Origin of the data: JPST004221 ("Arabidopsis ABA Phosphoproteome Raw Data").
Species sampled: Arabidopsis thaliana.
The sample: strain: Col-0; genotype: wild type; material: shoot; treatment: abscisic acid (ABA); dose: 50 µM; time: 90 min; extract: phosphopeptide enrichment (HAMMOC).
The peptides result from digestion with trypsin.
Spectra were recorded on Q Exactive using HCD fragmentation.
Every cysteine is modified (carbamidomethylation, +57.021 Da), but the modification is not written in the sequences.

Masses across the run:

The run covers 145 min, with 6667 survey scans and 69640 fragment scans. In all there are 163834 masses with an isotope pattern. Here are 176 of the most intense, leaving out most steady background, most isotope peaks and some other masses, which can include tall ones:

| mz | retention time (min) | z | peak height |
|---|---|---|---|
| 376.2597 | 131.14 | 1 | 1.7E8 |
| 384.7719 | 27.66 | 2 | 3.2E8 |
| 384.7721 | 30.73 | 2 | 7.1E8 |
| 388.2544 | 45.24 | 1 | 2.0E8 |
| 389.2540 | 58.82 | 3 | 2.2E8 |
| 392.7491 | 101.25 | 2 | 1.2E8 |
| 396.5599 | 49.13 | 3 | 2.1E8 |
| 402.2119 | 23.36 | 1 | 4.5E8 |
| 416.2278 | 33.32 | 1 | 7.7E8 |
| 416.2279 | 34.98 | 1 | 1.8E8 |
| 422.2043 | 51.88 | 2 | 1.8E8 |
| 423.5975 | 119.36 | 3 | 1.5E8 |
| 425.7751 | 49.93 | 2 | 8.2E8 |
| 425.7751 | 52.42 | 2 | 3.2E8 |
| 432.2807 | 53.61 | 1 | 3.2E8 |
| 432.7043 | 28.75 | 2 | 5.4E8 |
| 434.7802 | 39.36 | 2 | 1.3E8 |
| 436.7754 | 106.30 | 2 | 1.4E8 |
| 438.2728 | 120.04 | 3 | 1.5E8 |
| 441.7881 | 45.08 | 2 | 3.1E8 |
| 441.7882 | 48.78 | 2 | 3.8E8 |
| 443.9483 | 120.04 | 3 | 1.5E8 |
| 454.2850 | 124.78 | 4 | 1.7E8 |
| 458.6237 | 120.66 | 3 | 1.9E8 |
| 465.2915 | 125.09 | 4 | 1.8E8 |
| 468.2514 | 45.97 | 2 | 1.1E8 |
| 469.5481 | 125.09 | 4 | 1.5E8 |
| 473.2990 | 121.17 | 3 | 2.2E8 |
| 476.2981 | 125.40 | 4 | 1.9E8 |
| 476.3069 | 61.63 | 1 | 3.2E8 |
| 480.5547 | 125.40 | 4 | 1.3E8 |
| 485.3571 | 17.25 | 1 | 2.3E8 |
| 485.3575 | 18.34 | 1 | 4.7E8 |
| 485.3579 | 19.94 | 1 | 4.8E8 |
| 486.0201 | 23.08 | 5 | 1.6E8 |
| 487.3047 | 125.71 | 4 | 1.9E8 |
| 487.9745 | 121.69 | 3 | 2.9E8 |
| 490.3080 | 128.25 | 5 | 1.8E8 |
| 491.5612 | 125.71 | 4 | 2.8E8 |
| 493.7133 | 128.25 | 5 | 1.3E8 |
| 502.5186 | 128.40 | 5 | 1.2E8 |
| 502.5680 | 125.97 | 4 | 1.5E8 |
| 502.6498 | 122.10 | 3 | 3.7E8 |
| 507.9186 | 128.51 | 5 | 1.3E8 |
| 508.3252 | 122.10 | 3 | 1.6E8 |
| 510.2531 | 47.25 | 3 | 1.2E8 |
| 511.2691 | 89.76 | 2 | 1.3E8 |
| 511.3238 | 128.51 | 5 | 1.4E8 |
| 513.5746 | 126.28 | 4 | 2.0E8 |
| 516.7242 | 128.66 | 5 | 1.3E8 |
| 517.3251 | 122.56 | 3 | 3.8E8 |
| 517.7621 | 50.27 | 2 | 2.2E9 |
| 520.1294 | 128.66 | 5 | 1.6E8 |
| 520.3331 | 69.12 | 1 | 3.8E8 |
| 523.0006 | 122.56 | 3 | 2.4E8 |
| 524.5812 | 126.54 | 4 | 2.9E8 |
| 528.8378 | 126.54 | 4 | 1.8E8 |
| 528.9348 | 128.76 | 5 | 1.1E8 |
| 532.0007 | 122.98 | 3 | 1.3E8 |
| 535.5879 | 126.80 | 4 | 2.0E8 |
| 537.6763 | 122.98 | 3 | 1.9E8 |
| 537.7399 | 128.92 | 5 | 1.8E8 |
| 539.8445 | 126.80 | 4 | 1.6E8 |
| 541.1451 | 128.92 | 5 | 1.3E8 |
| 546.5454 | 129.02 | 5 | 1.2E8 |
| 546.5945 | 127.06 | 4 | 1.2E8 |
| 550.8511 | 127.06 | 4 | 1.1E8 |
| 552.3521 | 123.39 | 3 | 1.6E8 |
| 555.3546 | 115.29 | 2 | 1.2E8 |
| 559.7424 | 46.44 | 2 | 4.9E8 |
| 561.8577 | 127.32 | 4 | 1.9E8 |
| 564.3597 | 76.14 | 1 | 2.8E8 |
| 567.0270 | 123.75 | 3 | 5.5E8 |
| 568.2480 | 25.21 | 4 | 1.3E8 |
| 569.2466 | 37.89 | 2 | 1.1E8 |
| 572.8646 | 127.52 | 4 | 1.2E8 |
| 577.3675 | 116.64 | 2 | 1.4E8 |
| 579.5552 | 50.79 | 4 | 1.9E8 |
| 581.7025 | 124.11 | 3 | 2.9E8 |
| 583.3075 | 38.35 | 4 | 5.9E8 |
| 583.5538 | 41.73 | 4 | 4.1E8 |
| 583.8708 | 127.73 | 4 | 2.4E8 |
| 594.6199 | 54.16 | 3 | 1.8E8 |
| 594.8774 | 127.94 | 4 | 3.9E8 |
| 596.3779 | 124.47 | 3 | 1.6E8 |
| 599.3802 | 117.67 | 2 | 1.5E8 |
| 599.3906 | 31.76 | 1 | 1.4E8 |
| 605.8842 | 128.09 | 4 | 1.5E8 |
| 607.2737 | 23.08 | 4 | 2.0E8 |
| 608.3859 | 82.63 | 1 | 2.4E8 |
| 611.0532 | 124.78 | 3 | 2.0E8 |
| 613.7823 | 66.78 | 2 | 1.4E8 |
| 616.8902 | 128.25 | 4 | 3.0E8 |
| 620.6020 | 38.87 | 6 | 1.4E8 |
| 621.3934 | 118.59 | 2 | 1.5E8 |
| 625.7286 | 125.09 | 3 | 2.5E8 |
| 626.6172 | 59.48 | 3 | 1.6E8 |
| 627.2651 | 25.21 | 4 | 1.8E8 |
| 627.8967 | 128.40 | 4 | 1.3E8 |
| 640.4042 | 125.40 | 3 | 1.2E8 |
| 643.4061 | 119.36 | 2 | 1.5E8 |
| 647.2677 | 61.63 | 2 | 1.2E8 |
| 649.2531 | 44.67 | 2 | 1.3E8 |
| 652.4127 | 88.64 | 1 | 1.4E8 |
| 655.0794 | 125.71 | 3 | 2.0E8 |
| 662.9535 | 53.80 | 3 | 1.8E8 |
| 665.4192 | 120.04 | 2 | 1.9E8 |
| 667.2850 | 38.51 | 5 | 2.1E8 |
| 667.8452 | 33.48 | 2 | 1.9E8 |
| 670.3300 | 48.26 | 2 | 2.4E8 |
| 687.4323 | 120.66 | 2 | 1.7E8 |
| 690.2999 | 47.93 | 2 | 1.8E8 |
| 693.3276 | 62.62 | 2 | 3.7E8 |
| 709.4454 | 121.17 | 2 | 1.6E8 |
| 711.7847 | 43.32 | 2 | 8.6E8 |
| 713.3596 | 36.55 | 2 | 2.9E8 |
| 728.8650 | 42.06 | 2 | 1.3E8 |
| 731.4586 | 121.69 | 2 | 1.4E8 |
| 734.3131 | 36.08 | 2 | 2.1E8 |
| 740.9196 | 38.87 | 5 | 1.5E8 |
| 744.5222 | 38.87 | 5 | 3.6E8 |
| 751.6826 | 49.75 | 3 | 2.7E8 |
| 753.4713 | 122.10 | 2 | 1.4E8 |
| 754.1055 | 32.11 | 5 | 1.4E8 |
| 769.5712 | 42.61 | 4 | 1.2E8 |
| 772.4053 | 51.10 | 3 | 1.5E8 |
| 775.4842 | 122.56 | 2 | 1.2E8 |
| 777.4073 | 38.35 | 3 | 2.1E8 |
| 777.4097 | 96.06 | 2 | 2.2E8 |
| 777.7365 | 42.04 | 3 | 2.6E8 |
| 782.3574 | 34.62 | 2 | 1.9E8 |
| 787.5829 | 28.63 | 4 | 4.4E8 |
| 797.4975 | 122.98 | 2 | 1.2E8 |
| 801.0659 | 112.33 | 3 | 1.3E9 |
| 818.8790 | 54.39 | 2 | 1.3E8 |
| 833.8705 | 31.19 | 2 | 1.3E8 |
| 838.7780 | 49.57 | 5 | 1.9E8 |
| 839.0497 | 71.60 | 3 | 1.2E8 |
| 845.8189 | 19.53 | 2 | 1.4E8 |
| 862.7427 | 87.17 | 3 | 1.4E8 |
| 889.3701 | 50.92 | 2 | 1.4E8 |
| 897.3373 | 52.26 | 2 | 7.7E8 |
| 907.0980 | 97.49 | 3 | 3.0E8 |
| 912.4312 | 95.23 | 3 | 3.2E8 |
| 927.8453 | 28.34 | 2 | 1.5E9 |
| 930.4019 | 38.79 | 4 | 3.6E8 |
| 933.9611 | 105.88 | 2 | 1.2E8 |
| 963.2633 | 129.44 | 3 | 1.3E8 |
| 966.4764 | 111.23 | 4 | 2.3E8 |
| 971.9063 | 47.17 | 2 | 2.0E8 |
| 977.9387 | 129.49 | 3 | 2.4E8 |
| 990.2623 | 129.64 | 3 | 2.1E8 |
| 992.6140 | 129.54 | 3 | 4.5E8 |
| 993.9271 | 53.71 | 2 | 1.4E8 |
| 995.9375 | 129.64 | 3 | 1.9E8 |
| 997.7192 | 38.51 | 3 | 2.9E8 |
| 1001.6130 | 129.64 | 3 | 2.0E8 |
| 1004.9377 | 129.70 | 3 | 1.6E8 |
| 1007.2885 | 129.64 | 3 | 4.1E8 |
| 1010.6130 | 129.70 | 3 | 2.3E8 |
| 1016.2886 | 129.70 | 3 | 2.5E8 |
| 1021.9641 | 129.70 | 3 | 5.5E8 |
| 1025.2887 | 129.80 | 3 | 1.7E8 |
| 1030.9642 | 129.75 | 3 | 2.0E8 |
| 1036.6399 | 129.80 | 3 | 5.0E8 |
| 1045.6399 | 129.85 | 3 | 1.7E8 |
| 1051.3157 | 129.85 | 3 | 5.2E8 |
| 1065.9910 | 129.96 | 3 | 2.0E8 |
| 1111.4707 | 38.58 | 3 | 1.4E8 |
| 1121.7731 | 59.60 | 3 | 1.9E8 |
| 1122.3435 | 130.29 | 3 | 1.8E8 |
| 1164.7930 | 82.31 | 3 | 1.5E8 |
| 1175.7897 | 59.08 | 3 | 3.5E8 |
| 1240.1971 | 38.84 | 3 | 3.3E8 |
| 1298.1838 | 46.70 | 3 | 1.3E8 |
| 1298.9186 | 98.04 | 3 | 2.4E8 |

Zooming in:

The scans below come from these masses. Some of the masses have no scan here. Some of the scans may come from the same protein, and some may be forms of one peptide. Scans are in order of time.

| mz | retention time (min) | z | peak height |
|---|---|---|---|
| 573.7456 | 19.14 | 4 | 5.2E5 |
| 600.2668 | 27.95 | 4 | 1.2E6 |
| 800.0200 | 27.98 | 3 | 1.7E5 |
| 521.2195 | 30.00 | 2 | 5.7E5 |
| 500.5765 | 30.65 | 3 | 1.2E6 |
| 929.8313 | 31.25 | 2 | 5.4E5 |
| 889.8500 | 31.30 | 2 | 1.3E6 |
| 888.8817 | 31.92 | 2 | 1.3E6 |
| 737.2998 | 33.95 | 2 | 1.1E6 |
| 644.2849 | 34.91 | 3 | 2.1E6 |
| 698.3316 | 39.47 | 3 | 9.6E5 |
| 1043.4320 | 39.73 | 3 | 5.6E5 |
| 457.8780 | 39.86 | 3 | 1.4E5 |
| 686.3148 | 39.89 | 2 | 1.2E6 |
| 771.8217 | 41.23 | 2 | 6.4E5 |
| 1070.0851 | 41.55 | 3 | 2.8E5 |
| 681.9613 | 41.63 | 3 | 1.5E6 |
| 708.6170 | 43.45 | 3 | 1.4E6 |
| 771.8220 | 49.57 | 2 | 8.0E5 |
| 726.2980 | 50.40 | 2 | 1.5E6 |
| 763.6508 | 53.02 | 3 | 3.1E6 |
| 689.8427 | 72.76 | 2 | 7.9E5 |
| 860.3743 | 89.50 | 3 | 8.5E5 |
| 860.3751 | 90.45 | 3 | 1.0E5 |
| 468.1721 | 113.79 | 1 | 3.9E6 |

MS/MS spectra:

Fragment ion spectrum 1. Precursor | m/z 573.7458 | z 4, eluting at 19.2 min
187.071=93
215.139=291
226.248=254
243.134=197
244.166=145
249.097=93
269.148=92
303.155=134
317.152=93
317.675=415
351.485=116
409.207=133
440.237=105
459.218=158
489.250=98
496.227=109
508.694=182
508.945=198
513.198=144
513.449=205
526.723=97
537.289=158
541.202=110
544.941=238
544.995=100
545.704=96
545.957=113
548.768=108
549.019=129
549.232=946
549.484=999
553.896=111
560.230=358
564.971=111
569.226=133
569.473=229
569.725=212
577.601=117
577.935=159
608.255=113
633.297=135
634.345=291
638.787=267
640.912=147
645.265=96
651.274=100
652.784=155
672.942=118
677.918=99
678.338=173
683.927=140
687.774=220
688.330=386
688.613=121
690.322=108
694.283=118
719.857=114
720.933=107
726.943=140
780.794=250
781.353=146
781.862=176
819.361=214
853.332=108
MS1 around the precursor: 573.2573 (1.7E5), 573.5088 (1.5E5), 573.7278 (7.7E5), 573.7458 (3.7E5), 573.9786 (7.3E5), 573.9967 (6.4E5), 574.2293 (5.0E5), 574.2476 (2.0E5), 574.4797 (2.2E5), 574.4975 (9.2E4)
Possible peptides:
* FKGGGGEGEVS(ph)DDHHQTQQAK, 60%
* FKGGGGEGEVSDDHHQT(ph)QQAK, 25%
The doubt is over which residue is modified.
Annotated peaks for the first candidate: y8++ 489.250, y11++ +S(ph)DD 687.774, y14+++ +GEV 553.896, y19+++ 672.942, b7 633.297, b7++ 317.152, b8 +G 690.322, b9 +E 819.361, y11-H3PO4++ 638.787, y14-H3PO4++ 781.353, y14-H3PO4++ 13C 781.862

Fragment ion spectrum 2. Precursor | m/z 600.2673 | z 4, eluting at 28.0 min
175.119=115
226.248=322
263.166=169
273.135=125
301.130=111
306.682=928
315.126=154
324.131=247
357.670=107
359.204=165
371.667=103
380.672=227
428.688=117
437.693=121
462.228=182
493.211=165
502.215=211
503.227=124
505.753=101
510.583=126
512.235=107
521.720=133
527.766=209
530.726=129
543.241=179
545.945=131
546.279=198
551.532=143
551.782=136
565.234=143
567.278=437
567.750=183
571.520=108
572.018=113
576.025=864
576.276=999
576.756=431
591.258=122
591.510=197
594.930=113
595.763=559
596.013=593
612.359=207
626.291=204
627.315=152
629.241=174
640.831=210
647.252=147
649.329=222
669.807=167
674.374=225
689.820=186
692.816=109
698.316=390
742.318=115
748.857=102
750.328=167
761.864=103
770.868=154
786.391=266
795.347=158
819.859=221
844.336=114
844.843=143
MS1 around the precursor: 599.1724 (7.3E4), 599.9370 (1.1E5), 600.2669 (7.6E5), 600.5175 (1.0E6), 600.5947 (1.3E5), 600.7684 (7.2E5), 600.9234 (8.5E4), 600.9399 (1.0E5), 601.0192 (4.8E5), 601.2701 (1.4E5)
Possible peptides:
* EHNHELGGEGSVEETT(ph)PRPSR, 90%
* EHNHELGGEGSVEET(ph)TPRPSR, 5%
The doubt is over which residue is modified.
Annotated peaks for the first candidate: y1 +R 175.119, y3 +PS 359.204, y5 +PR 612.359, y5++ 306.682, y8++ +ETT(ph) 512.235, y9++ +E 576.756, y10++ +V 626.291, y11++ +S 669.807, y12++ +G 698.316, y15++ +GGE 819.859, b5 647.252, b5++ 324.131, b6++ +L 380.672, b8++ +GG 437.693, b9++ +E 502.215, b10++ +G 530.726, y8-H2O++ 503.227, y9-H3PO4++ 527.766, y9-H2O++ 567.750, y12-H3PO4++ 649.329, y15-H3PO4++ 770.868, b5-H2O 629.241, b5-H2O++ 315.126, b6-H2O++ 371.667, b8-H2O++ 428.688, b9-H2O++ 493.211, b10-H2O++ 521.720, b11-H2O++ 565.234, precursor-H2O++++ 595.763, precursor-NH3++++ 596.013

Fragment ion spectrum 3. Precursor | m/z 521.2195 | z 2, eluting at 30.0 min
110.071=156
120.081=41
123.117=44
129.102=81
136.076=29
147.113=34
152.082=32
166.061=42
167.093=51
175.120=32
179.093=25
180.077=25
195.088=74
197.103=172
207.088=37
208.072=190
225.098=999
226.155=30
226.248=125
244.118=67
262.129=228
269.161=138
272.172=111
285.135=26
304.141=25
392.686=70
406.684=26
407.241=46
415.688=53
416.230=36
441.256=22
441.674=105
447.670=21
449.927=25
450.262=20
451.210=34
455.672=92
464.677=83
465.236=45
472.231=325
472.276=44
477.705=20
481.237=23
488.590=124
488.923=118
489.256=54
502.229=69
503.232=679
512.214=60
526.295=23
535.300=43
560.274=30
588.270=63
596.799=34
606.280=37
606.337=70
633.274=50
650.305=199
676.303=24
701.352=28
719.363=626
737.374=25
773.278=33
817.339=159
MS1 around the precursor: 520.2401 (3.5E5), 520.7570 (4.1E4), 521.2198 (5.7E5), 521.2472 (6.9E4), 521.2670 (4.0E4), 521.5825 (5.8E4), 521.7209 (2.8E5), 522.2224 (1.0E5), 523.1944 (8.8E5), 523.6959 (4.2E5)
Possible peptides:
* SHPS(ph)HFHL, 50%
* SHPS(ph)HFHI, 50%
I/L variants: identical fragment masses.
Annotated peaks for the first candidate: y2 +HL 269.161, y3 +F 416.230, y6 +PS(ph)H 817.339, y7++ +H 477.705, b2 +SH 225.098, b6 773.278, b7++ +H 455.672, y6-H3PO4 719.363, b2-H2O 207.088, b3-H2O 304.141, b7-H3PO4++ 406.684, a2 197.103, precursor-H3PO4++ 472.231, precursor-H2O++ 512.214, internal-HF 285.135, imm H 110.071, imm F 120.081

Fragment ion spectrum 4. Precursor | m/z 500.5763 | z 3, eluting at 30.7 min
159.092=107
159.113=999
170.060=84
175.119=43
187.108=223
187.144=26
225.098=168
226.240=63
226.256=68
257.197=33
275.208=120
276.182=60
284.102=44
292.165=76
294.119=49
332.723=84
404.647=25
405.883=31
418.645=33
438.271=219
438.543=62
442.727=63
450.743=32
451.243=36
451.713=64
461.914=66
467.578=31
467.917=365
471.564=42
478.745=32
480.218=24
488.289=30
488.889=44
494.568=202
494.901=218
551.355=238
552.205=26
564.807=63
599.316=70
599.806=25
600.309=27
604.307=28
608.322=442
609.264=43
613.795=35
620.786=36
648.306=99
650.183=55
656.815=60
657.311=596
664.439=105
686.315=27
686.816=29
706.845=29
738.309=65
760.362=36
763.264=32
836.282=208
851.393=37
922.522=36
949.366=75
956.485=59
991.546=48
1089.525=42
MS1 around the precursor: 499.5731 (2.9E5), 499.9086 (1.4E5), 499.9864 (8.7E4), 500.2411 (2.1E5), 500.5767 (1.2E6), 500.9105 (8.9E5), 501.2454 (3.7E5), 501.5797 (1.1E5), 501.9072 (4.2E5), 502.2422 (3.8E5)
Possible peptides:
* SVSHS(ph)EELLYKK, 99%
Annotated peaks: y2 +KK 275.208, y3 +Y 438.271, y4 +L 551.355, y4++ 276.182, y5 +L 664.439, y5++ 332.723, y7 +EE 922.522, y8 +S(ph) 1089.525, y9++ +H 613.795, y10++ +S 657.311, y10+++ 438.543, y11++ +V 706.845, y11+++ 471.564, b2 +SV 187.108, b7 836.282, b7++ 418.645, b8 +L 949.366, y2-H2O 257.197, y8-H3PO4 991.546, y9-H3PO4++ 564.807, y10-H3PO4++ 608.322, y10-H2O++ 648.306, b5-H3PO4 480.218, b6-H3PO4 609.264, b7-H3PO4 738.309, b8-H3PO4 851.393, a2 159.113, precursor-H3PO4+++ 467.917, precursor-H2O+++ 494.568, precursor-NH3+++ 494.901, internal-SH 225.098, internal-YK 292.165

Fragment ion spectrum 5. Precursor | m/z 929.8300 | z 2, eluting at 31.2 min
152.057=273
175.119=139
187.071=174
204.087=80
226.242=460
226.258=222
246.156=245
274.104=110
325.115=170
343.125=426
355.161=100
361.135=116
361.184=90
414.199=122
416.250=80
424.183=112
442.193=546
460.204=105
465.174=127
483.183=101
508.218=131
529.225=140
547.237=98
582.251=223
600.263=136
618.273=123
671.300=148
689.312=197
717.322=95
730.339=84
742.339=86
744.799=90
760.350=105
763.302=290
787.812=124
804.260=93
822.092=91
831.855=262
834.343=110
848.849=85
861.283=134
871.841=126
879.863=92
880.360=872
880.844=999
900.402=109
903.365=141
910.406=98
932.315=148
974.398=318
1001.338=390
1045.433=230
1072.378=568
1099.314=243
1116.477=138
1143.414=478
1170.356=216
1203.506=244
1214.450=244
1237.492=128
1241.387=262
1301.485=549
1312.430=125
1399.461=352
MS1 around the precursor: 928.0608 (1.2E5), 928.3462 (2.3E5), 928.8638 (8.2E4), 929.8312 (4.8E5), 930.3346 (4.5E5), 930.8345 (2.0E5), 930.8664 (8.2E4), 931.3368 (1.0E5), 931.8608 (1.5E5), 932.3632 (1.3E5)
Possible peptides:
* DASSVSAAAS(ph)AGS(ph)EM(ox)DAR, 99%
Annotated peaks: y1 +R 175.119, y2 +A 246.156, y3 +D 361.184, y4 +M(ox) 508.218, y6 +S(ph)E 804.260, y7 +G 861.283, y8 +A 932.315, y9 +S(ph) 1099.314, y10 +A 1170.356, y11 +A 1241.387, y12 +A 1312.430, y13 +S 1399.461, b2 +DA 187.071, b3 +S 274.104, b4 +S 361.135, b5 +V 460.204, b6 +S 547.237, b7 +A 618.273, b8 +A 689.312, b9 +A 760.350, y7-H3PO4 763.302, y8-H3PO4 834.343, y9-H3PO4 1001.338, y10-H3PO4 1072.378, y11-H3PO4 1143.414, y12-H3PO4 1214.450, y13-H3PO4 1301.485, y16-H3PO4++ 787.812, b4-H2O 343.125, b5-H2O 442.193, b6-H2O 529.225, b7-H2O 600.263, b8-H2O 671.300, b9-H2O 742.339, b11-H3PO4 900.402, precursor-H3PO4++ 880.844

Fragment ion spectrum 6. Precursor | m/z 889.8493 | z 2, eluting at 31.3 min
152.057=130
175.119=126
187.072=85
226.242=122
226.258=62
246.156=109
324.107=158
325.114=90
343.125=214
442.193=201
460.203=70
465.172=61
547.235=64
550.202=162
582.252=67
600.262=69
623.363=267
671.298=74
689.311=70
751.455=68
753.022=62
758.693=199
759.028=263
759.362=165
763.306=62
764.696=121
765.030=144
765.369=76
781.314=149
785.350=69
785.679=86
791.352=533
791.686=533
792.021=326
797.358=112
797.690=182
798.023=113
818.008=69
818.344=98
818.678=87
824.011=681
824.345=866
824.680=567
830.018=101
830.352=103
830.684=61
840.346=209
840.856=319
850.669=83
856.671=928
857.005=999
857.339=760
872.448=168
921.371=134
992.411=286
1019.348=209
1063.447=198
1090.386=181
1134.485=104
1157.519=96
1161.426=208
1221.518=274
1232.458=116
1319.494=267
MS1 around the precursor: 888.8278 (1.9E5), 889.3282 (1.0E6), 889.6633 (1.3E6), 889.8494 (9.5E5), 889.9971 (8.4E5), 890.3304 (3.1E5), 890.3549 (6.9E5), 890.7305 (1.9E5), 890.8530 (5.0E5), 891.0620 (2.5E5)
Compared with scan 5, this peptide measures about 79.96 Da lighter. Shared peaks include scan 5's b2, b5, b6, b8, y1 and y2. Shifted by that mass: scan 5's y7 to 781.314, y9 to 1019.348, y10 to 1090.386, y11 to 1161.426, y12 to 1232.458.
Possible peptides:
* DASSVSAAAS(ph)AGSEM(ox)DAR, 75%
* DASSVSAAASAGS(ph)EM(ox)DAR, 25%
The doubt is over which residue is modified.
Annotated peaks for the first candidate: y1 +R 175.119, y2 +A 246.156, y7 781.314, y9 +S(ph)A 1019.348, y10 +A 1090.386, y11 +A 1161.426, y12 +A 1232.458, y13 +S 1319.494, b2 +DA 187.072, b5 +SSV 460.203, b6 +S 547.235, b8 +AA 689.311, y7-H2O 763.306, y9-H3PO4 921.371, y10-H3PO4 992.411, y11-H3PO4 1063.447, y12-H3PO4 1134.485, y13-H3PO4 1221.518, b4-H2O 343.125, b5-H2O 442.193, b7-H2O 600.262, b8-H2O 671.298, precursor-H3PO4++ 840.856

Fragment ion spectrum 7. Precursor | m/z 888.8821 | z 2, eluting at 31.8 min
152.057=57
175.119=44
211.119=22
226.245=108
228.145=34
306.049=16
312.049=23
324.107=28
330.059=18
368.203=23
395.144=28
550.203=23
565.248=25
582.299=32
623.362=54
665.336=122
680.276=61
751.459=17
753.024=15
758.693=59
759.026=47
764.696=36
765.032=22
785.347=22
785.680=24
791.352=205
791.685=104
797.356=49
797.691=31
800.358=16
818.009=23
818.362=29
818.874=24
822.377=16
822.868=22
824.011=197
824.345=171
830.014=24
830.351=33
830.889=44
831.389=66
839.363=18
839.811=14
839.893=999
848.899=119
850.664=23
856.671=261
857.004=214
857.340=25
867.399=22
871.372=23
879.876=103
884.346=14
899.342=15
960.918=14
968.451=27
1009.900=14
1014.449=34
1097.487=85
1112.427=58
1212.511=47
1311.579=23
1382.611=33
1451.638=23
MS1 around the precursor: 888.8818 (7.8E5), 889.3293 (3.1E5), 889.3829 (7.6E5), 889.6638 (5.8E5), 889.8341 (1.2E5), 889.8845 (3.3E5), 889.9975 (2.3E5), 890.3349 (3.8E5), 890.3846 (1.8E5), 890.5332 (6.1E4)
Possible peptides:
* ARS(ph)AVDETSDSGAFQR, 99%
Annotated peaks: y1 +R 175.119, y6 665.336, y8 +SD 867.399, y9 +T 968.451, y10 +E 1097.487, y11 +D 1212.511, y12 +V 1311.579, y13 +A 1382.611, b2 +AR 228.145, b3 +S(ph) 395.144, b5 +AV 565.248, b6 +D 680.276, b10 1112.427, y14-H3PO4 1451.638, b2-NH3 211.119, b4-H3PO4 368.203, b6-H3PO4 582.299, b10-H3PO4 1014.449, precursor-H3PO4++ 839.893, precursor-H2O++ 879.876, internal-RS(ph) 324.107

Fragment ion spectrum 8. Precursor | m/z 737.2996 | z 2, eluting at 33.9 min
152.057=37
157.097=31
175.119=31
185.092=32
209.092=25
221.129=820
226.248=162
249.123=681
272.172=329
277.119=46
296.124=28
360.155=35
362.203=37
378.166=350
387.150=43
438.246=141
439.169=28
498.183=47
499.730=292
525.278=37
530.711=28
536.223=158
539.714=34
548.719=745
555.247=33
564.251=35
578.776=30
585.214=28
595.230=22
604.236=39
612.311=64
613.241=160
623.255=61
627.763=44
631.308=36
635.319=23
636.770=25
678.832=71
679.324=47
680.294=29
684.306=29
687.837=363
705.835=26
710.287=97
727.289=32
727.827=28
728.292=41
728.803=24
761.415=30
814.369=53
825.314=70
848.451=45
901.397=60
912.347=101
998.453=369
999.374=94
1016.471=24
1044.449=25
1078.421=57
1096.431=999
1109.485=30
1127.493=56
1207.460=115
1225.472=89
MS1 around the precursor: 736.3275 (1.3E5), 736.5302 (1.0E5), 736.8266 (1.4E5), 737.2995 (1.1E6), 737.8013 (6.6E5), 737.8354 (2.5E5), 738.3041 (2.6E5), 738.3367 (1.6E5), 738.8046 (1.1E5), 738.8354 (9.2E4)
Possible peptides:
* TFEPSSDSSPS(ph)PR, 99%
Annotated peaks: y1 +R 175.119, y2 +P 272.172, y3 +S(ph) 439.169, y4 +P 536.223, y5 +S 623.255, y6 +S 710.287, y7 +D 825.314, y8 +S 912.347, y9 +S 999.374, y10 +P 1096.431, y10++ 548.719, y11 +E 1225.472, y11++ 613.241, b2 +TF 249.123, b3 +E 378.166, y4-H3PO4 438.246, y5-H3PO4 525.278, y6-H3PO4 612.311, y8-H3PO4 814.369, y9-H3PO4 901.397, y10-H3PO4 998.453, y10-H2O 1078.421, y10-H3PO4++ 499.730, y10-H2O++ 539.714, y11-H3PO4 1127.493, y11-H2O 1207.460, y11-H3PO4++ 564.251, y11-H2O++ 604.236, b3-H2O 360.155, a2 221.129, precursor-H2O++ 728.292, internal-PS-CO 157.097, internal-PS 185.092, internal-FE 277.119, internal-PSSD 387.150

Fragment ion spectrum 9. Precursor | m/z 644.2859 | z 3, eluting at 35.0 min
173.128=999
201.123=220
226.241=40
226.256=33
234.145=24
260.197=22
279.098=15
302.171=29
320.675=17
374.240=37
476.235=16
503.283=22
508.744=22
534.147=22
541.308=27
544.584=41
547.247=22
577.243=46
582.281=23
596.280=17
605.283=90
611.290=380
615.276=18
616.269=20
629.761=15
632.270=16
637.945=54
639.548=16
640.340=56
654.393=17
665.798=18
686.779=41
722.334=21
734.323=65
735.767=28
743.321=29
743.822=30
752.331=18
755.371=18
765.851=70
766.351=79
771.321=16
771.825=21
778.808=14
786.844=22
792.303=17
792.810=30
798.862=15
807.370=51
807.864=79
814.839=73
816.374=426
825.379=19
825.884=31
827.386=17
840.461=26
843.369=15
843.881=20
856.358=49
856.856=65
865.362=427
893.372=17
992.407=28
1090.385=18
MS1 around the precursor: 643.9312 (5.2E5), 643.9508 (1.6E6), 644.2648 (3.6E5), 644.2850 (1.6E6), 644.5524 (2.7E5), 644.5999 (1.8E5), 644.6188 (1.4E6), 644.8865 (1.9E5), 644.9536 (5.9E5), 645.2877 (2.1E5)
Possible peptides:
* SITSSRDS(ph)FNDHENLK picked at isotope +1, 80%
* SITSS(ph)RDSFNDHENLK picked at isotope +1, 20%
The doubt is over which residue is modified.
Annotated peaks for the first candidate: y2 +LK 260.197, y3 +N 374.240, y4 +E 503.283, y5 +H 640.340, y5++ 320.675, y6 +D 755.371, y8++ +FN 508.744, y12++ 771.321, y13++ +S 814.839, y14++ +T 865.362, y14+++ 577.243, b2 +SI 201.123, b3 +T 302.171, b5 +SS 476.235, b13++ 778.808, y12-H3PO4++ 722.334, y13-H3PO4++ 765.851, y14-H2O++ 856.358, y14-NH3++ 856.856, b14-H3PO4++ 786.844, a2 173.128, precursor-H3PO4+++ 611.290, precursor-H2O+++ 637.945, y13-H3PO4++ 13C 766.351, y12++ 13C 771.825

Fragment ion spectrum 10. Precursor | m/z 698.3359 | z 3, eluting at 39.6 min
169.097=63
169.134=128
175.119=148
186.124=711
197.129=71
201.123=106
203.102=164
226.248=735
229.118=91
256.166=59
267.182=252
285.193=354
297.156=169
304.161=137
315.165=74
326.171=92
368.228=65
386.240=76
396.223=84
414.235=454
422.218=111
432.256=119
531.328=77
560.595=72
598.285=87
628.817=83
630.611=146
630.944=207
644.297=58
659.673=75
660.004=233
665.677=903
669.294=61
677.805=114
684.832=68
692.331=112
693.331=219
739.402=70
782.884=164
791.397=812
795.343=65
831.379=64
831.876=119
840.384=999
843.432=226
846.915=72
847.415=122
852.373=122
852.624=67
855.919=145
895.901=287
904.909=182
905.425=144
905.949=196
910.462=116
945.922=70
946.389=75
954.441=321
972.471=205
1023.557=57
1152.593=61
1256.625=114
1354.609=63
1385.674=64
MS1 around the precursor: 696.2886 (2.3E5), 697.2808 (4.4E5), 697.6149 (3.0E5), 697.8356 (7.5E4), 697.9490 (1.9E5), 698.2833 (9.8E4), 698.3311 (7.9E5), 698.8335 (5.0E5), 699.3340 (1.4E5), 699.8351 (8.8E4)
Possible peptides:
* GKVEPVEGNLENS(ph)EVKER, 99%
Annotated peaks: y1 +R 175.119, y2 +E 304.161, y3 +K 432.256, y4 +V 531.328, y11 1354.609, y11++ 677.805, y14++ +PVE 840.384, y15++ +E 904.909, y16++ +V 954.441, b2 +GK 186.124, b3 +V 285.193, b4 +E 414.235, b7 +PVE 739.402, b9 +GN 910.462, b10 +L 1023.557, b11 +E 1152.593, b15++ 831.379, y7-H3PO4 843.432, y7-H3PO4++ 422.218, y8-H3PO4 972.471, y11-H3PO4 1256.625, y11-H3PO4++ 628.817, y11-NH3++ 669.294, y12-H3PO4 1385.674, y12-H3PO4++ 693.331, y14-H3PO4++ 791.397, y14-NH3++ 831.876, y15-H3PO4++ 855.919, y15-H2O++ 895.901, y16-NH3++ 945.922, b2-NH3 169.097, b3-H2O 267.182, b4-H2O 396.223, a4 386.240, precursor-H3PO4+++ 665.677, precursor-H2O+++ 692.331, internal-PV-CO 169.134, internal-PV 197.129, internal-VE-CO 201.123, internal-VE 229.118, internal-VEP 326.171

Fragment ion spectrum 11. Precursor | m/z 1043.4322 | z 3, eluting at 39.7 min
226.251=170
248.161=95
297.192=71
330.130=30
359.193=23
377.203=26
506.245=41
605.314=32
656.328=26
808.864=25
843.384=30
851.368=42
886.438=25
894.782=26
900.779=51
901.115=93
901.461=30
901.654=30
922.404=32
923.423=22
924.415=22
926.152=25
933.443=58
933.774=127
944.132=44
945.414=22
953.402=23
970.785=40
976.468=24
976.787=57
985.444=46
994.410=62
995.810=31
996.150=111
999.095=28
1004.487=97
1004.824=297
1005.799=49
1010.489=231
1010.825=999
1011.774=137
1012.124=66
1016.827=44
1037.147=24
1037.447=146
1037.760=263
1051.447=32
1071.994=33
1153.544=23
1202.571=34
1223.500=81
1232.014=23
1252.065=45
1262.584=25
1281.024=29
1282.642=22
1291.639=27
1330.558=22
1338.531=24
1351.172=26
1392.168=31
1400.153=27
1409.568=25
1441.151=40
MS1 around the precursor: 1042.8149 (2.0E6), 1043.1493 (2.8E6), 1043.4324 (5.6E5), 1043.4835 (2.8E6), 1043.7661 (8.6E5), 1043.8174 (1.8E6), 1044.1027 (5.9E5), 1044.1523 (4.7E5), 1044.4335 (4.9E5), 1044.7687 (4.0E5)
Possible peptides:
* EAEDLERPNGPKTS(ph)DADGDEAGECTSAAR, 65%
* EAEDLERPNGPKT(ph)SDADGDEAGECTSAAR, 25%
The doubt is over which residue is modified.
Annotated peaks for the first candidate: y8 851.368, y9 +A 922.404, y10 +E 1051.447, y12 +GD 1223.500, y13 +D 1338.531, y14 +A 1409.568, b3 +EAE 330.130, b7 843.384, b17++ 953.402, b8-NH3 923.423, b9-NH3 1037.447, precursor-NH3+++ 1037.760

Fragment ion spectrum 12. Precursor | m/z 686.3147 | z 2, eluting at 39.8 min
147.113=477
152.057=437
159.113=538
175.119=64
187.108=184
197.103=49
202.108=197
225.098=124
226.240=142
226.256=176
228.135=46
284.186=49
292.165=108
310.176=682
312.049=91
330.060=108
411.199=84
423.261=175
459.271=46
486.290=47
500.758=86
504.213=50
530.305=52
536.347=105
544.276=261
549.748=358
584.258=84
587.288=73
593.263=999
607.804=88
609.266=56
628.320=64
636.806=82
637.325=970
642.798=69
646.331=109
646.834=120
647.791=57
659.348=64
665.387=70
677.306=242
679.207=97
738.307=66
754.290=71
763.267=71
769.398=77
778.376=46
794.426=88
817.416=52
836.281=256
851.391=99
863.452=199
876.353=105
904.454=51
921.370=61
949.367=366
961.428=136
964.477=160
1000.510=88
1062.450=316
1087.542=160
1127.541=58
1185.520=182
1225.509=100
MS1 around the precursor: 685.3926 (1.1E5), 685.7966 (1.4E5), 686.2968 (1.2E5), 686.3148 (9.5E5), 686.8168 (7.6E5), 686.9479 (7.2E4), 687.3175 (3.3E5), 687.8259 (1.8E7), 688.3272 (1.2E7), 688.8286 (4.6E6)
Compared with scan 4, this peptide measures about 128.09 Da lighter. The peaks in common include scan 4's b2, b7 and b8. Shifted by that mass: scan 4's y2 to 147.113 (y1 here), y3 to 310.176 (y2 here), y4 to 423.261 (y3 here), y5 to 536.347 (y4 here), y7 to 794.426 (y6 here).
Possible peptides:
* SVSHS(ph)EELLYK, 99%
Annotated peaks: y1 +K 147.113, y2 +Y 310.176, y3 +L 423.261, y4 +L 536.347, y5 +E 665.387, y6 +E 794.426, y7 +S(ph) 961.428, y8++ +H 549.748, y9 +S 1185.520, y9++ 593.263, y10++ +V 642.798, b2 +SV 187.108, b4 +SH 411.199, b7 +S(ph)EE 836.281, b8 +L 949.367, b9 +L 1062.450, b10 +Y 1225.509, y2-H2O 292.165, y7-H3PO4 863.452, y8-H3PO4 1000.510, y8-H3PO4++ 500.758, y9-H3PO4 1087.542, y9-H3PO4++ 544.276, y9-H2O++ 584.258, b6-H3PO4 609.266, b7-H3PO4 738.307, b8-H3PO4 851.391, b9-H3PO4 964.477, b10-H3PO4 1127.541, a2 159.113, a8 921.370, precursor-H3PO4++ 637.325, precursor-H2O++ 677.306, internal-SH-CO 197.103, internal-SH 225.098

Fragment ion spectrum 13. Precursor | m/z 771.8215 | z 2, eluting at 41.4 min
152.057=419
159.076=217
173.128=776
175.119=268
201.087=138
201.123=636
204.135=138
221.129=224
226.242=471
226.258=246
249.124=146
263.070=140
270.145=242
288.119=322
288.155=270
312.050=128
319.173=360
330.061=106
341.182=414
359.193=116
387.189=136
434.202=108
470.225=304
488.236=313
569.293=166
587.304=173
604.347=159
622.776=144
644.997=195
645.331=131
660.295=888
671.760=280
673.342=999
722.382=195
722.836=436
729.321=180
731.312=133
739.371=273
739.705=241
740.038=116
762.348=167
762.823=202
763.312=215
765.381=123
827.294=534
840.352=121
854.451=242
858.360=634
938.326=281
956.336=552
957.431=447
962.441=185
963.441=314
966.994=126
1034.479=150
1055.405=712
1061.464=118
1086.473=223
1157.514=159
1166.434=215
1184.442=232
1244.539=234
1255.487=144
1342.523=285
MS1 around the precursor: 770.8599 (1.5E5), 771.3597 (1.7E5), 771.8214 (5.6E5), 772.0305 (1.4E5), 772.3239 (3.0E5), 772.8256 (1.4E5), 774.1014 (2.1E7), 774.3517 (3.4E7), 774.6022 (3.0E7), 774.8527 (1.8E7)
Possible peptides:
* SLSAEVES(ph)PEDGSR, 99%
Annotated peaks: y1 +R 175.119, y3 +GS 319.173, y4 +D 434.202, y6 +PE 660.295, y7 +S(ph) 827.294, y8 +E 956.336, y9 +V 1055.405, y10 +E 1184.442, y11 +A 1255.487, y12 +S 1342.523, y12++ 671.760, b2 +SL 201.123, b3 +S 288.155, b4 +A 359.193, b5 +E 488.236, b6 +V 587.304, y7-H3PO4 729.321, y8-H3PO4 858.360, y8-H2O 938.326, y9-H3PO4 957.431, y10-H3PO4 1086.473, y10-H2O 1166.434, y11-H3PO4 1157.514, y12-H3PO4 1244.539, y12-H3PO4++ 622.776, b3-H2O 270.145, b4-H2O 341.182, b5-H2O 470.225, b6-H2O 569.293, a2 173.128, precursor-H3PO4++ 722.836, precursor-NH3++ 763.312, internal-SA 159.076, internal-AE 201.087, internal-SAE 288.119, internal-SAEV 387.189

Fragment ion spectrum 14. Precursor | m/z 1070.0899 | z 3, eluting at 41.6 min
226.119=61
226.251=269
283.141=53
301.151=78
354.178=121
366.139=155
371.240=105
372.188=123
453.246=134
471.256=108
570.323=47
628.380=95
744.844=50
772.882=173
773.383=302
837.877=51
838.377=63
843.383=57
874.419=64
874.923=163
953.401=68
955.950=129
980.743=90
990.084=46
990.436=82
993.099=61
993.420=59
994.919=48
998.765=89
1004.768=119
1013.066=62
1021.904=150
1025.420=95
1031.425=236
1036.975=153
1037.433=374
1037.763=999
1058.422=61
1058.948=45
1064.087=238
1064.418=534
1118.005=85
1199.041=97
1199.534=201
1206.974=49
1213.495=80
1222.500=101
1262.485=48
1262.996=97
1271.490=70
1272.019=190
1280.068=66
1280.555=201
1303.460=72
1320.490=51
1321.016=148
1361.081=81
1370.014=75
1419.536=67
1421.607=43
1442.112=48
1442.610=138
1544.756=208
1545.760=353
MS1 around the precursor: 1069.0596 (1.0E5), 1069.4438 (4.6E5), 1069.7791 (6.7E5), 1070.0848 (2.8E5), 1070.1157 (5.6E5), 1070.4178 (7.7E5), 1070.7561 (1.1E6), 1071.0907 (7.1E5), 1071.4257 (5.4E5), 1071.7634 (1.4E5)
Possible peptides:
* EAEDLERPNGPKTS(ph)DADGDEAGECTS(ph)AAR, 30%
* EAEDLERPNGPKTS(ph)DADGDEAGECT(ph)SAAR, 15%
* EAEDLERPNGPKT(ph)SDADGDEAGECTS(ph)AAR, 10%
* EAEDLERPNGPKT(ph)SDADGDEAGECT(ph)SAAR, 5%
The doubt is over which residue is modified.
Annotated peaks for the first candidate: y12 1303.460, b7 843.383, b17++ 953.401, y13-H3PO4 1320.490, b19-H3PO4++ 990.436, precursor-H3PO4+++ 1037.433, precursor-H2O+++ 1064.087, precursor-NH3+++ 1064.418, precursor-H3PO4+++ 13C 1037.763

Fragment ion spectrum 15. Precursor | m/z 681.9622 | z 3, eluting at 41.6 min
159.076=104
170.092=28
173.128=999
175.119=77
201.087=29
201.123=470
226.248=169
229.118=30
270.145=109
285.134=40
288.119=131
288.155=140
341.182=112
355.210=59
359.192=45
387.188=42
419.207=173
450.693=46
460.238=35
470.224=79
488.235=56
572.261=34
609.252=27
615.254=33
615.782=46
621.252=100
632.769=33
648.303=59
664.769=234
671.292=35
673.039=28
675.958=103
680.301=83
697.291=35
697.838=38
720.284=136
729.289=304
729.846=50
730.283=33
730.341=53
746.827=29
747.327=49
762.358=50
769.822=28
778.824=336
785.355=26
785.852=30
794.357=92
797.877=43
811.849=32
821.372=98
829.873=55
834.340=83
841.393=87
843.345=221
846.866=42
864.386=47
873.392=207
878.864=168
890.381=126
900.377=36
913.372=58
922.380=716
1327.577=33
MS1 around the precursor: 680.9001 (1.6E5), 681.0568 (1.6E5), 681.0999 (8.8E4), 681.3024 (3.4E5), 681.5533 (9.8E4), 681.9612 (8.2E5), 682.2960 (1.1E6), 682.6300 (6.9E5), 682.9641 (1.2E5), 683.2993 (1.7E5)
Against scan 13, this peptide measures about 501.24 Da heavier. Shared peaks include scan 13's b2, b3, b4, b5 and y1. Moved by the same mass, divided by the ion's charge: that scan's y12++ to 922.380 (y16++ here).
Possible peptides:
* SLSAEVESPEDGSRT(ph)PM(ox)R, 70%
* SLSAEVESPEDGS(ph)RTPM(ox)R, 25%
The doubt is over which residue is modified.
Annotated peaks for the first candidate: y1 +R 175.119, y3 +PM(ox) 419.207, y7 900.377, y7++ 450.693, y10++ +PED 621.252, y11++ +S 664.769, y12++ +E 729.289, y13++ +V 778.824, y15++ +AE 878.864, y16++ +S 922.380, y16+++ 615.254, b2 +SL 201.123, b3 +S 288.155, b4 +A 359.192, b5 +E 488.235, y3-CH4SO 355.210, y10-H3PO4++ 572.261, y11-H3PO4++ 615.782, y11-CH4SO++ 632.769, y12-H3PO4++ 680.301, y12-CH4SO++ 697.291, y12-H2O++ 720.284, y13-CH4SO++ 746.827, y13-H2O++ 769.822, y14-H3PO4++ 794.357, y14-H2O++ 834.340, y15-H3PO4++ 829.873, y15-CH4SO++ 846.866, y16-H3PO4++ 873.392, y16-CH4SO++ 890.381, y16-H2O++ 913.372, b3-H2O 270.145, b4-H2O 341.182, b5-H2O 470.224, a2 173.128, a5 460.238, precursor-H2O+++ 675.958, internal-SA 159.076, internal-AE 201.087, internal-EV 229.118, internal-SAE 288.119, internal-SAEV 387.188, y13-CH4SO++ 13C 747.327

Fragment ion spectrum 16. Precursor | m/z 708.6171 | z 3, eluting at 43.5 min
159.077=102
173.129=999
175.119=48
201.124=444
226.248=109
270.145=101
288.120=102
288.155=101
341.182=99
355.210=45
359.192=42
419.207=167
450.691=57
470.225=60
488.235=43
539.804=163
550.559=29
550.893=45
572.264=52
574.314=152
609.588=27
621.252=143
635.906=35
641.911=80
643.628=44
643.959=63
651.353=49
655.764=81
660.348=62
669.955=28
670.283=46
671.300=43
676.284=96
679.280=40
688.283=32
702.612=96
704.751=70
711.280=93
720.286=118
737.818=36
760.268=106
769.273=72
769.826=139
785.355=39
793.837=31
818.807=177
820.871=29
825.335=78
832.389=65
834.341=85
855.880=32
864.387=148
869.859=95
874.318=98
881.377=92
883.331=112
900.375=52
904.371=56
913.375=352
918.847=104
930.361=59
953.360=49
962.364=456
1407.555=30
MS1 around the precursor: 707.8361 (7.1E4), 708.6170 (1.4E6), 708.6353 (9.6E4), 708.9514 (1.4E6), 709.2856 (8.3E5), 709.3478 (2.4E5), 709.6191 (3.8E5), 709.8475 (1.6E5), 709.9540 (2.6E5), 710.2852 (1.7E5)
Against scan 13, the neutral mass is about 581.20 Da heavier. Shared peaks include that scan's b2, b3, b4, b5 and y1. Moved by the same mass, divided by the ion's charge: that scan's y3 to 900.375 (y7 here), y12++ to 962.364 (y16++ here).
Possible peptides:
* SLSAEVES(ph)PEDGSRT(ph)PM(ox)R, 75%
* SLSAEVES(ph)PEDGS(ph)RTPM(ox)R, 25%
The doubt is over which residue is modified.
Annotated peaks for the first candidate: y1 +R 175.119, y3 +PM(ox) 419.207, y7 900.375, y7++ 450.691, y10++ +PED 621.252, y11++ +S(ph) 704.751, y12++ +E 769.273, y13++ +V 818.807, y15++ +AE 918.847, y16++ +S 962.364, y16+++ 641.911, b2 +SL 201.124, b3 +S 288.155, b4 +A 359.192, b5 +E 488.235, y3-CH4SO 355.210, y10-H3PO4++ 572.264, y11-H3PO4++ 655.764, y12-H3PO4++ 720.286, y12-H2O++ 760.268, y13-H3PO4++ 769.826, y14-H3PO4++ 834.341, y14-H2O++ 874.318, y15-H3PO4++ 869.859, y16-H3PO4++ 913.375, y16-CH4SO++ 930.361, y16-H2O++ 953.360, b3-H2O 270.145, b4-H2O 341.182, b5-H2O 470.225, a2 173.129, precursor-H2O+++ 702.612, internal-SA 159.077, internal-SAE 288.120

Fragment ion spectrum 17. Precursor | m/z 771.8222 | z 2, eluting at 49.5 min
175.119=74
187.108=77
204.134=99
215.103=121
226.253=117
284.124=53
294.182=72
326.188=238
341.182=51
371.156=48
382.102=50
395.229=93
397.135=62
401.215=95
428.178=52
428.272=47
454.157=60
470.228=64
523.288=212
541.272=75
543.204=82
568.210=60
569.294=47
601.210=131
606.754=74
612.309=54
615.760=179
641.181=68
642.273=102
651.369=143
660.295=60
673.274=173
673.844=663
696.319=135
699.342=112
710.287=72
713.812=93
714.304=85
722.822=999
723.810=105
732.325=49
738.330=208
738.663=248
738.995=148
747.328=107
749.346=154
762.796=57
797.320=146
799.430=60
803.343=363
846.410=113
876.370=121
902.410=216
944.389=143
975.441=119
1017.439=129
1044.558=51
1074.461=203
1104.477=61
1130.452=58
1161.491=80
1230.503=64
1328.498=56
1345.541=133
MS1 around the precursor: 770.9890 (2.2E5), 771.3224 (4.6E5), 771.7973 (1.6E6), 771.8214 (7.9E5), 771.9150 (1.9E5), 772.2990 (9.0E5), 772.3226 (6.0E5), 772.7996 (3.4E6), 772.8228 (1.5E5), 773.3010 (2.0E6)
Possible peptides:
* S(ph)LSAEVESPEDGSR, 75%
* SLS(ph)AEVESPEDGSR, 15%
The doubt is over which residue is modified.
Annotated peaks for the first candidate: y1 +R 175.119, y6 660.295, y7 +S 747.328, y8 +E 876.370, y9 +V 975.441, y10 +E 1104.477, b4-H3PO4 341.182, b5-H3PO4 470.228, b6-H3PO4 569.294

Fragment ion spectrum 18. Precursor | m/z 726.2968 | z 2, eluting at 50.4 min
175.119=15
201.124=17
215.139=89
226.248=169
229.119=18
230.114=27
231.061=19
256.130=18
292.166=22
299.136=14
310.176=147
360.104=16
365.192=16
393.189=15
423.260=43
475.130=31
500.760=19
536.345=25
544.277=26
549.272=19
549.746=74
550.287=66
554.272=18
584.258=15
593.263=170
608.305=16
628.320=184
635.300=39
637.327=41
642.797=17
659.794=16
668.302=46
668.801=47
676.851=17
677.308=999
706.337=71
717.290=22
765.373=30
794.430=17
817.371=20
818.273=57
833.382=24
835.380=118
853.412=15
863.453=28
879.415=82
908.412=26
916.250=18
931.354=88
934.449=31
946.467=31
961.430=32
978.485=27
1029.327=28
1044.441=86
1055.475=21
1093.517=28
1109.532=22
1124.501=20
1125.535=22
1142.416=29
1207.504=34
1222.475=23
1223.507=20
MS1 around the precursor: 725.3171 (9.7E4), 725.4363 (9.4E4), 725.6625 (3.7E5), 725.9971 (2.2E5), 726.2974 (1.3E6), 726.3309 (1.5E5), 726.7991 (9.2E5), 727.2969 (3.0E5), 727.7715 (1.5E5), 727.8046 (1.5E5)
Compared with scan 12, the neutral mass is about 79.96 Da heavier. The peaks in common include that scan's y2, y3, y4, y6, y7, y8++, y9++ and y10++. Moved by the same mass: that scan's b7 to 916.250, b8 to 1029.327, b9 to 1142.416.
Possible peptides:
* S(ph)VSHS(ph)EELLYK, 98%
Annotated peaks: y2 +YK 310.176, y3 +L 423.260, y4 +L 536.345, y6 +EE 794.430, y7 +S(ph) 961.430, y8++ +H 549.746, y9++ +S 593.263, y10++ +V 642.797, b7 916.250, b8 +L 1029.327, b9 +L 1142.416, y2-H2O 292.166, y7-H3PO4 863.453, y8-H3PO4++ 500.760, y9-H3PO4++ 544.277, y9-H2O++ 584.258, b3-H3PO4 256.130, b4-H3PO4 393.189, b7-H3PO4 818.273, b8-H3PO4 931.354, b9-H3PO4 1044.441, b10-H3PO4 1207.504, precursor-H3PO4++ 677.308, precursor-H2O++ 717.290

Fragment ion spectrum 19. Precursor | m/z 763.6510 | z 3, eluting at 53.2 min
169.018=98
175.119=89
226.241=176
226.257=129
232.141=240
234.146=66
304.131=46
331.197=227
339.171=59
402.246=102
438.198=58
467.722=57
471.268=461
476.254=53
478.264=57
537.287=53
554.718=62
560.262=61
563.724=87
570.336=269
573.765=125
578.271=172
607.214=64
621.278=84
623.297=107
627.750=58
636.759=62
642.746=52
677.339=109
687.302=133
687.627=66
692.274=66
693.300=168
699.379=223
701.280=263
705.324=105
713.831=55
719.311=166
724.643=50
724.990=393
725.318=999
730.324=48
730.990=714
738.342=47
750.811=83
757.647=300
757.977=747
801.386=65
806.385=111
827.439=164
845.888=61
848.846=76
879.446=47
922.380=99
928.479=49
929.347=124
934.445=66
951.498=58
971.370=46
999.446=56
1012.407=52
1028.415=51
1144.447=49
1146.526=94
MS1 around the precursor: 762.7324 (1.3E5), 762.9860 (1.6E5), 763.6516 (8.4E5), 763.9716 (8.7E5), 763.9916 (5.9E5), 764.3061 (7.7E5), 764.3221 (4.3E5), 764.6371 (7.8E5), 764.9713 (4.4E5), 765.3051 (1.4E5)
Possible peptides:
* QGDAEKDSDVFS(ph)EGHEFPSK, 90%
Annotated peaks: y2 +SK 234.146, y3 +P 331.197, y4 +F 478.264, y7 +GHE 801.386, y9-H3PO4 999.446, y10-H3PO4 1146.526, y10-H3PO4++ 573.765, y11-H3PO4++ 623.297, y15-H3PO4++ 845.888, b9-NH3 929.347, precursor-H3PO4+++ 730.990, precursor-H2O+++ 757.647, precursor-NH3+++ 757.977

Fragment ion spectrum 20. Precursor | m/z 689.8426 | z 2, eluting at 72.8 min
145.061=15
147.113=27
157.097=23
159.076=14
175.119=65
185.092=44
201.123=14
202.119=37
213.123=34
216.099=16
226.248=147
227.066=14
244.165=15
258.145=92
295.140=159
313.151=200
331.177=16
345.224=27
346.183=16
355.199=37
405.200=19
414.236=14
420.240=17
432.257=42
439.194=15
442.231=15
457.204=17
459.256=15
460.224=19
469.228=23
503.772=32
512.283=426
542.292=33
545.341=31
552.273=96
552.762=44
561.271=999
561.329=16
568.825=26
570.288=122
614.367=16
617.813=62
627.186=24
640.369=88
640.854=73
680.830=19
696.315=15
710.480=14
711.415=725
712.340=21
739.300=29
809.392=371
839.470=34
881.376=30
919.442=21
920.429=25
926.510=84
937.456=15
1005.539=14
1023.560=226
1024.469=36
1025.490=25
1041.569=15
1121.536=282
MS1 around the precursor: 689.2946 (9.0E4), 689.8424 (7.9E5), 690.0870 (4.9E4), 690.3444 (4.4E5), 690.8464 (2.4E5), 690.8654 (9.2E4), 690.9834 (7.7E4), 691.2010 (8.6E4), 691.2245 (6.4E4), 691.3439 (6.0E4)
Possible peptides:
* SGLPSQPS(ph)LSGIR, 99%
Annotated peaks: y1 +R 175.119, y3 +GI 345.224, y4 +S 432.257, y5 +L 545.341, y6 +S(ph) 712.340, y7 +P 809.392, y7++ 405.200, y8 +Q 937.456, y8++ 469.228, y10 +PS 1121.536, y10++ 561.271, y11++ +L 617.813, b2 +SG 145.061, b3 +L 258.145, b4 +P 355.199, b5 +S 442.231, b6 +Q 570.288, y6-H3PO4 614.367, y7-H3PO4 711.415, y8-H3PO4 839.470, y8-H2O 919.442, y8-NH3 920.429, y8-H3PO4++ 420.240, y8-H2O++ 460.224, y9-H3PO4 926.510, y10-H3PO4 1023.560, y10-H3PO4++ 512.283, y10-NH3++ 552.762, y11-H3PO4++ 568.825, b6-H2O 552.273, a5 414.236, a6 542.292, precursor-H3PO4++ 640.854, precursor-H2O++ 680.830, internal-PS-CO 157.097, internal-PS 185.092, internal-LS 201.123, internal-SQ 216.099, internal-PSQ-H2O 295.140, internal-PSQ 313.151

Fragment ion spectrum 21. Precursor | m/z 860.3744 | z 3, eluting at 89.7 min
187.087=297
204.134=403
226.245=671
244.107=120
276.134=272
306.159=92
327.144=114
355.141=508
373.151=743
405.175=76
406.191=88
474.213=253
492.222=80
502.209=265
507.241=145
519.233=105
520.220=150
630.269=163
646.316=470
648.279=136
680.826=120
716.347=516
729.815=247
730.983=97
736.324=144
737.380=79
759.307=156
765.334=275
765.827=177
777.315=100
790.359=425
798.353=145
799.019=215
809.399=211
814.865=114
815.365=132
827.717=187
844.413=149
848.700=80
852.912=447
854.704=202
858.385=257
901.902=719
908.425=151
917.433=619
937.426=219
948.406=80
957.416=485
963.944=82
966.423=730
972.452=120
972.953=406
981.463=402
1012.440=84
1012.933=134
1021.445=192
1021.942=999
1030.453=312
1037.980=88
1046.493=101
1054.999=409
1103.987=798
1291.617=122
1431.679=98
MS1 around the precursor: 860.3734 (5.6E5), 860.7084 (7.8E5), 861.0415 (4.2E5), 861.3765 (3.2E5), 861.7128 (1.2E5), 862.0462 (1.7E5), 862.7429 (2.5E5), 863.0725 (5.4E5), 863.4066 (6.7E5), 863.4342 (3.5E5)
Possible peptides:
* EGWFQESSVAS(ph)PTRFPGETSDGK, 99%
Annotated peaks: y2 +GK 204.134, y4 +SD 406.191, y5 +T 507.241, y8 +PGE 790.359, y9 +F 937.426, y12 +PTR 1291.617, y12++ 646.316, y13++ +S(ph) 729.815, y14++ +A 765.334, y15++ +V 814.865, y16++ +S 858.385, y17++ +S 901.902, y18++ +E 966.423, y19++ +Q 1030.453, y20++ +F 1103.987, y20+++ 736.324, y21+++ +W 798.353, b3 +EGW 373.151, b4 +F 520.220, b5 +Q 648.279, b6 +E 777.315, y13-H3PO4++ 680.826, y14-H3PO4 1431.679, y14-H3PO4++ 716.347, y16-H3PO4++ 809.399, y17-H3PO4++ 852.912, y18-H3PO4++ 917.433, y18-H2O++ 957.416, y19-H3PO4++ 981.463, y19-H2O++ 1021.445, y19-NH3++ 1021.942, y20-H3PO4++ 1054.999, b3-H2O 355.141, b4-H2O 502.209, b5-H2O 630.269, b6-H2O 759.307, a4 492.222, precursor-H3PO4+++ 827.717, precursor-NH3+++ 854.704, internal-GW 244.107, internal-FQ 276.134, internal-FQE 405.175, internal-GWFQ 519.233, y15++ 13C 815.365

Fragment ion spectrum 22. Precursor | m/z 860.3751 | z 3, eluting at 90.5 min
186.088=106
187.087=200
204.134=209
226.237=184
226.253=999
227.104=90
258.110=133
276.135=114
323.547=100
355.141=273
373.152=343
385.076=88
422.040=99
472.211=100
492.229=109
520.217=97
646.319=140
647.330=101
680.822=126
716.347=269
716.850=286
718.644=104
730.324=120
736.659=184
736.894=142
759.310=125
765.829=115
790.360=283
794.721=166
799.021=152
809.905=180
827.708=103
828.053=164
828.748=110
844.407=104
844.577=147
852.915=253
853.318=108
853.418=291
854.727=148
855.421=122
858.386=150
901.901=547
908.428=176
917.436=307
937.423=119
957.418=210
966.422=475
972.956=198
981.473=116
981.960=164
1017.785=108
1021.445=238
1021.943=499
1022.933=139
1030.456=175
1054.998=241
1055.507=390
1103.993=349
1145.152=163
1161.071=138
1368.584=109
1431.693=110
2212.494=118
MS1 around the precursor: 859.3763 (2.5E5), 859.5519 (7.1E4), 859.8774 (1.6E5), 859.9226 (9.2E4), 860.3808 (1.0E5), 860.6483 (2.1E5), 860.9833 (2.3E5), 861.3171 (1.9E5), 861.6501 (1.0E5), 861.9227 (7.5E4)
The same precursor as scan 21. Shared peaks include scan 21's y8, y9, y12++, y16++, y17++, y18++, y19++ and y20++.
Possible peptides:
* EGWFQESSVAS(ph)PTRFPGETSDGK, 99%
Annotated peaks: y2 +GK 204.134, y8 790.360, y9 +F 937.423, y12++ +PTR 646.319, y16++ 858.386, y17++ +S 901.901, y18++ +E 966.422, y19++ +Q 1030.456, y20++ +F 1103.993, b3 +EGW 373.152, b4 +F 520.217, y13-H3PO4++ 680.822, y14-H3PO4 1431.693, y14-H3PO4++ 716.347, y17-H3PO4++ 852.915, y18-H3PO4++ 917.436, y18-H2O++ 957.418, y19-H3PO4++ 981.473, y19-H2O++ 1021.445, y19-NH3++ 1021.943, y20-H3PO4++ 1054.998, b3-H2O 355.141, b6-H2O 759.310, precursor-H3PO4+++ 827.708, internal-QE 258.110, internal-FQ 276.135, y14-H3PO4++ 13C 716.850, y17-H3PO4++ 13C 853.418, y20-H3PO4++ 13C 1055.507

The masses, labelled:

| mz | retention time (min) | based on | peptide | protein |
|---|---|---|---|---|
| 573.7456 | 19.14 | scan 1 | FKGGGGEGEVS(ph)DDHHQTQQAK (site uncertain) | FRS12 |
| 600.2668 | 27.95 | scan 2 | EHNHELGGEGSVEETT(ph)PRPSR (site uncertain) | FRS12 |
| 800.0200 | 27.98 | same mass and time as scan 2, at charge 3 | EHNHELGGEGSVEETT(ph)PRPSR (site uncertain) | FRS12 |
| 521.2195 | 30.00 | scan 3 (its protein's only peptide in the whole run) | SHPS(ph)HFHL (I or L uncertain) | TET3 (rests on one peptide) |
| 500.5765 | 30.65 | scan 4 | SVSHS(ph)EELLYKK | hypothetical protein (A0A7G2EUJ5) |
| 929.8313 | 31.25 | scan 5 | DASSVSAAAS(ph)AGS(ph)EM(ox)DAR | T17F15.80 |
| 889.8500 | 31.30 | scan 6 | DASSVSAAAS(ph)AGSEM(ox)DAR (site uncertain) | T17F15.80 |
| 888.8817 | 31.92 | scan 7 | ARS(ph)AVDETSDSGAFQR | hypothetical protein (A0A7G2EZL9) |
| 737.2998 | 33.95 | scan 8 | TFEPSSDSSPS(ph)PR | hypothetical protein (A0A7G2EUJ5) |
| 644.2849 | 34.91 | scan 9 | SITSSRDS(ph)FNDHENLK picked at isotope +1 (site uncertain) | hypothetical protein (A0A7G2EUJ5) |
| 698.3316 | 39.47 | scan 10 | GKVEPVEGNLENS(ph)EVKER | T17F15.80 |
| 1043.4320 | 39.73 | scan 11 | EAEDLERPNGPKTS(ph)DADGDEAGECTSAAR (site uncertain) | T17F15.80 |
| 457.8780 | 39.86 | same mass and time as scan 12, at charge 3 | SVSHS(ph)EELLYK | hypothetical protein (A0A7G2EUJ5) |
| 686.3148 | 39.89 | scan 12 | SVSHS(ph)EELLYK | hypothetical protein (A0A7G2EUJ5) |
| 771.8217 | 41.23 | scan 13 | SLSAEVES(ph)PEDGSR | hypothetical protein (A0A7G2EUJ5) |
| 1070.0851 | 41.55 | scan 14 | EAEDLERPNGPKTS(ph)DADGDEAGECTS(ph)AAR (only a guess) | T17F15.80, if the peptide is right |
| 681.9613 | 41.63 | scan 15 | SLSAEVESPEDGSRT(ph)PM(ox)R (site uncertain) | hypothetical protein (A0A7G2EUJ5) |
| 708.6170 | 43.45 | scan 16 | SLSAEVES(ph)PEDGSRT(ph)PM(ox)R (site uncertain) | hypothetical protein (A0A7G2EUJ5) |
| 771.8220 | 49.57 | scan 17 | S(ph)LSAEVESPEDGSR (site uncertain) | hypothetical protein (A0A7G2EUJ5) |
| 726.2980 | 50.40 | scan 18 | S(ph)VSHS(ph)EELLYK | hypothetical protein (A0A7G2EUJ5) |
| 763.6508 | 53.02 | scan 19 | QGDAEKDSDVFS(ph)EGHEFPSK | hypothetical protein (A0A7G2EUJ5) |
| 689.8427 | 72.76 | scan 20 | SGLPSQPS(ph)LSGIR | T17F15.80 |
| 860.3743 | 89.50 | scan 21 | EGWFQESSVAS(ph)PTRFPGETSDGK | hypothetical protein (A0A7G2EUJ5) |
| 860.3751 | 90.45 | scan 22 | EGWFQESSVAS(ph)PTRFPGETSDGK | hypothetical protein (A0A7G2EUJ5) |
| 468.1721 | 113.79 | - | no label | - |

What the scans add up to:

- Scans 1 and 2: 2 peptides of Protein FAR1-RELATED SEQUENCE 12 (FRS12, Q3E7I5). These scans cover residues 126-146 and 184-204 of its 788 residues.
- Scans 4, 8, 9, 12, 13, 15, 16, 17, 18, 19, 21 and 22: 8 peptides of hypothetical protein (AT9943_LOCUS13789, A0A7G2EUJ5). These scans cover residues 513-525, 616-633, 761-783, 1115-1126, 1598-1613 and 1890-1909 of its 2030 residues.
- Scans 5, 6, 10, 11 and 20: 4 peptides of Uncharacterized protein T17F15.80 (T17F15.80, Q9SU68). These scans cover residues 1053-1070, 1084-1130 and 1373-1385 of its 1613 residues. Scan 14 may belong here too.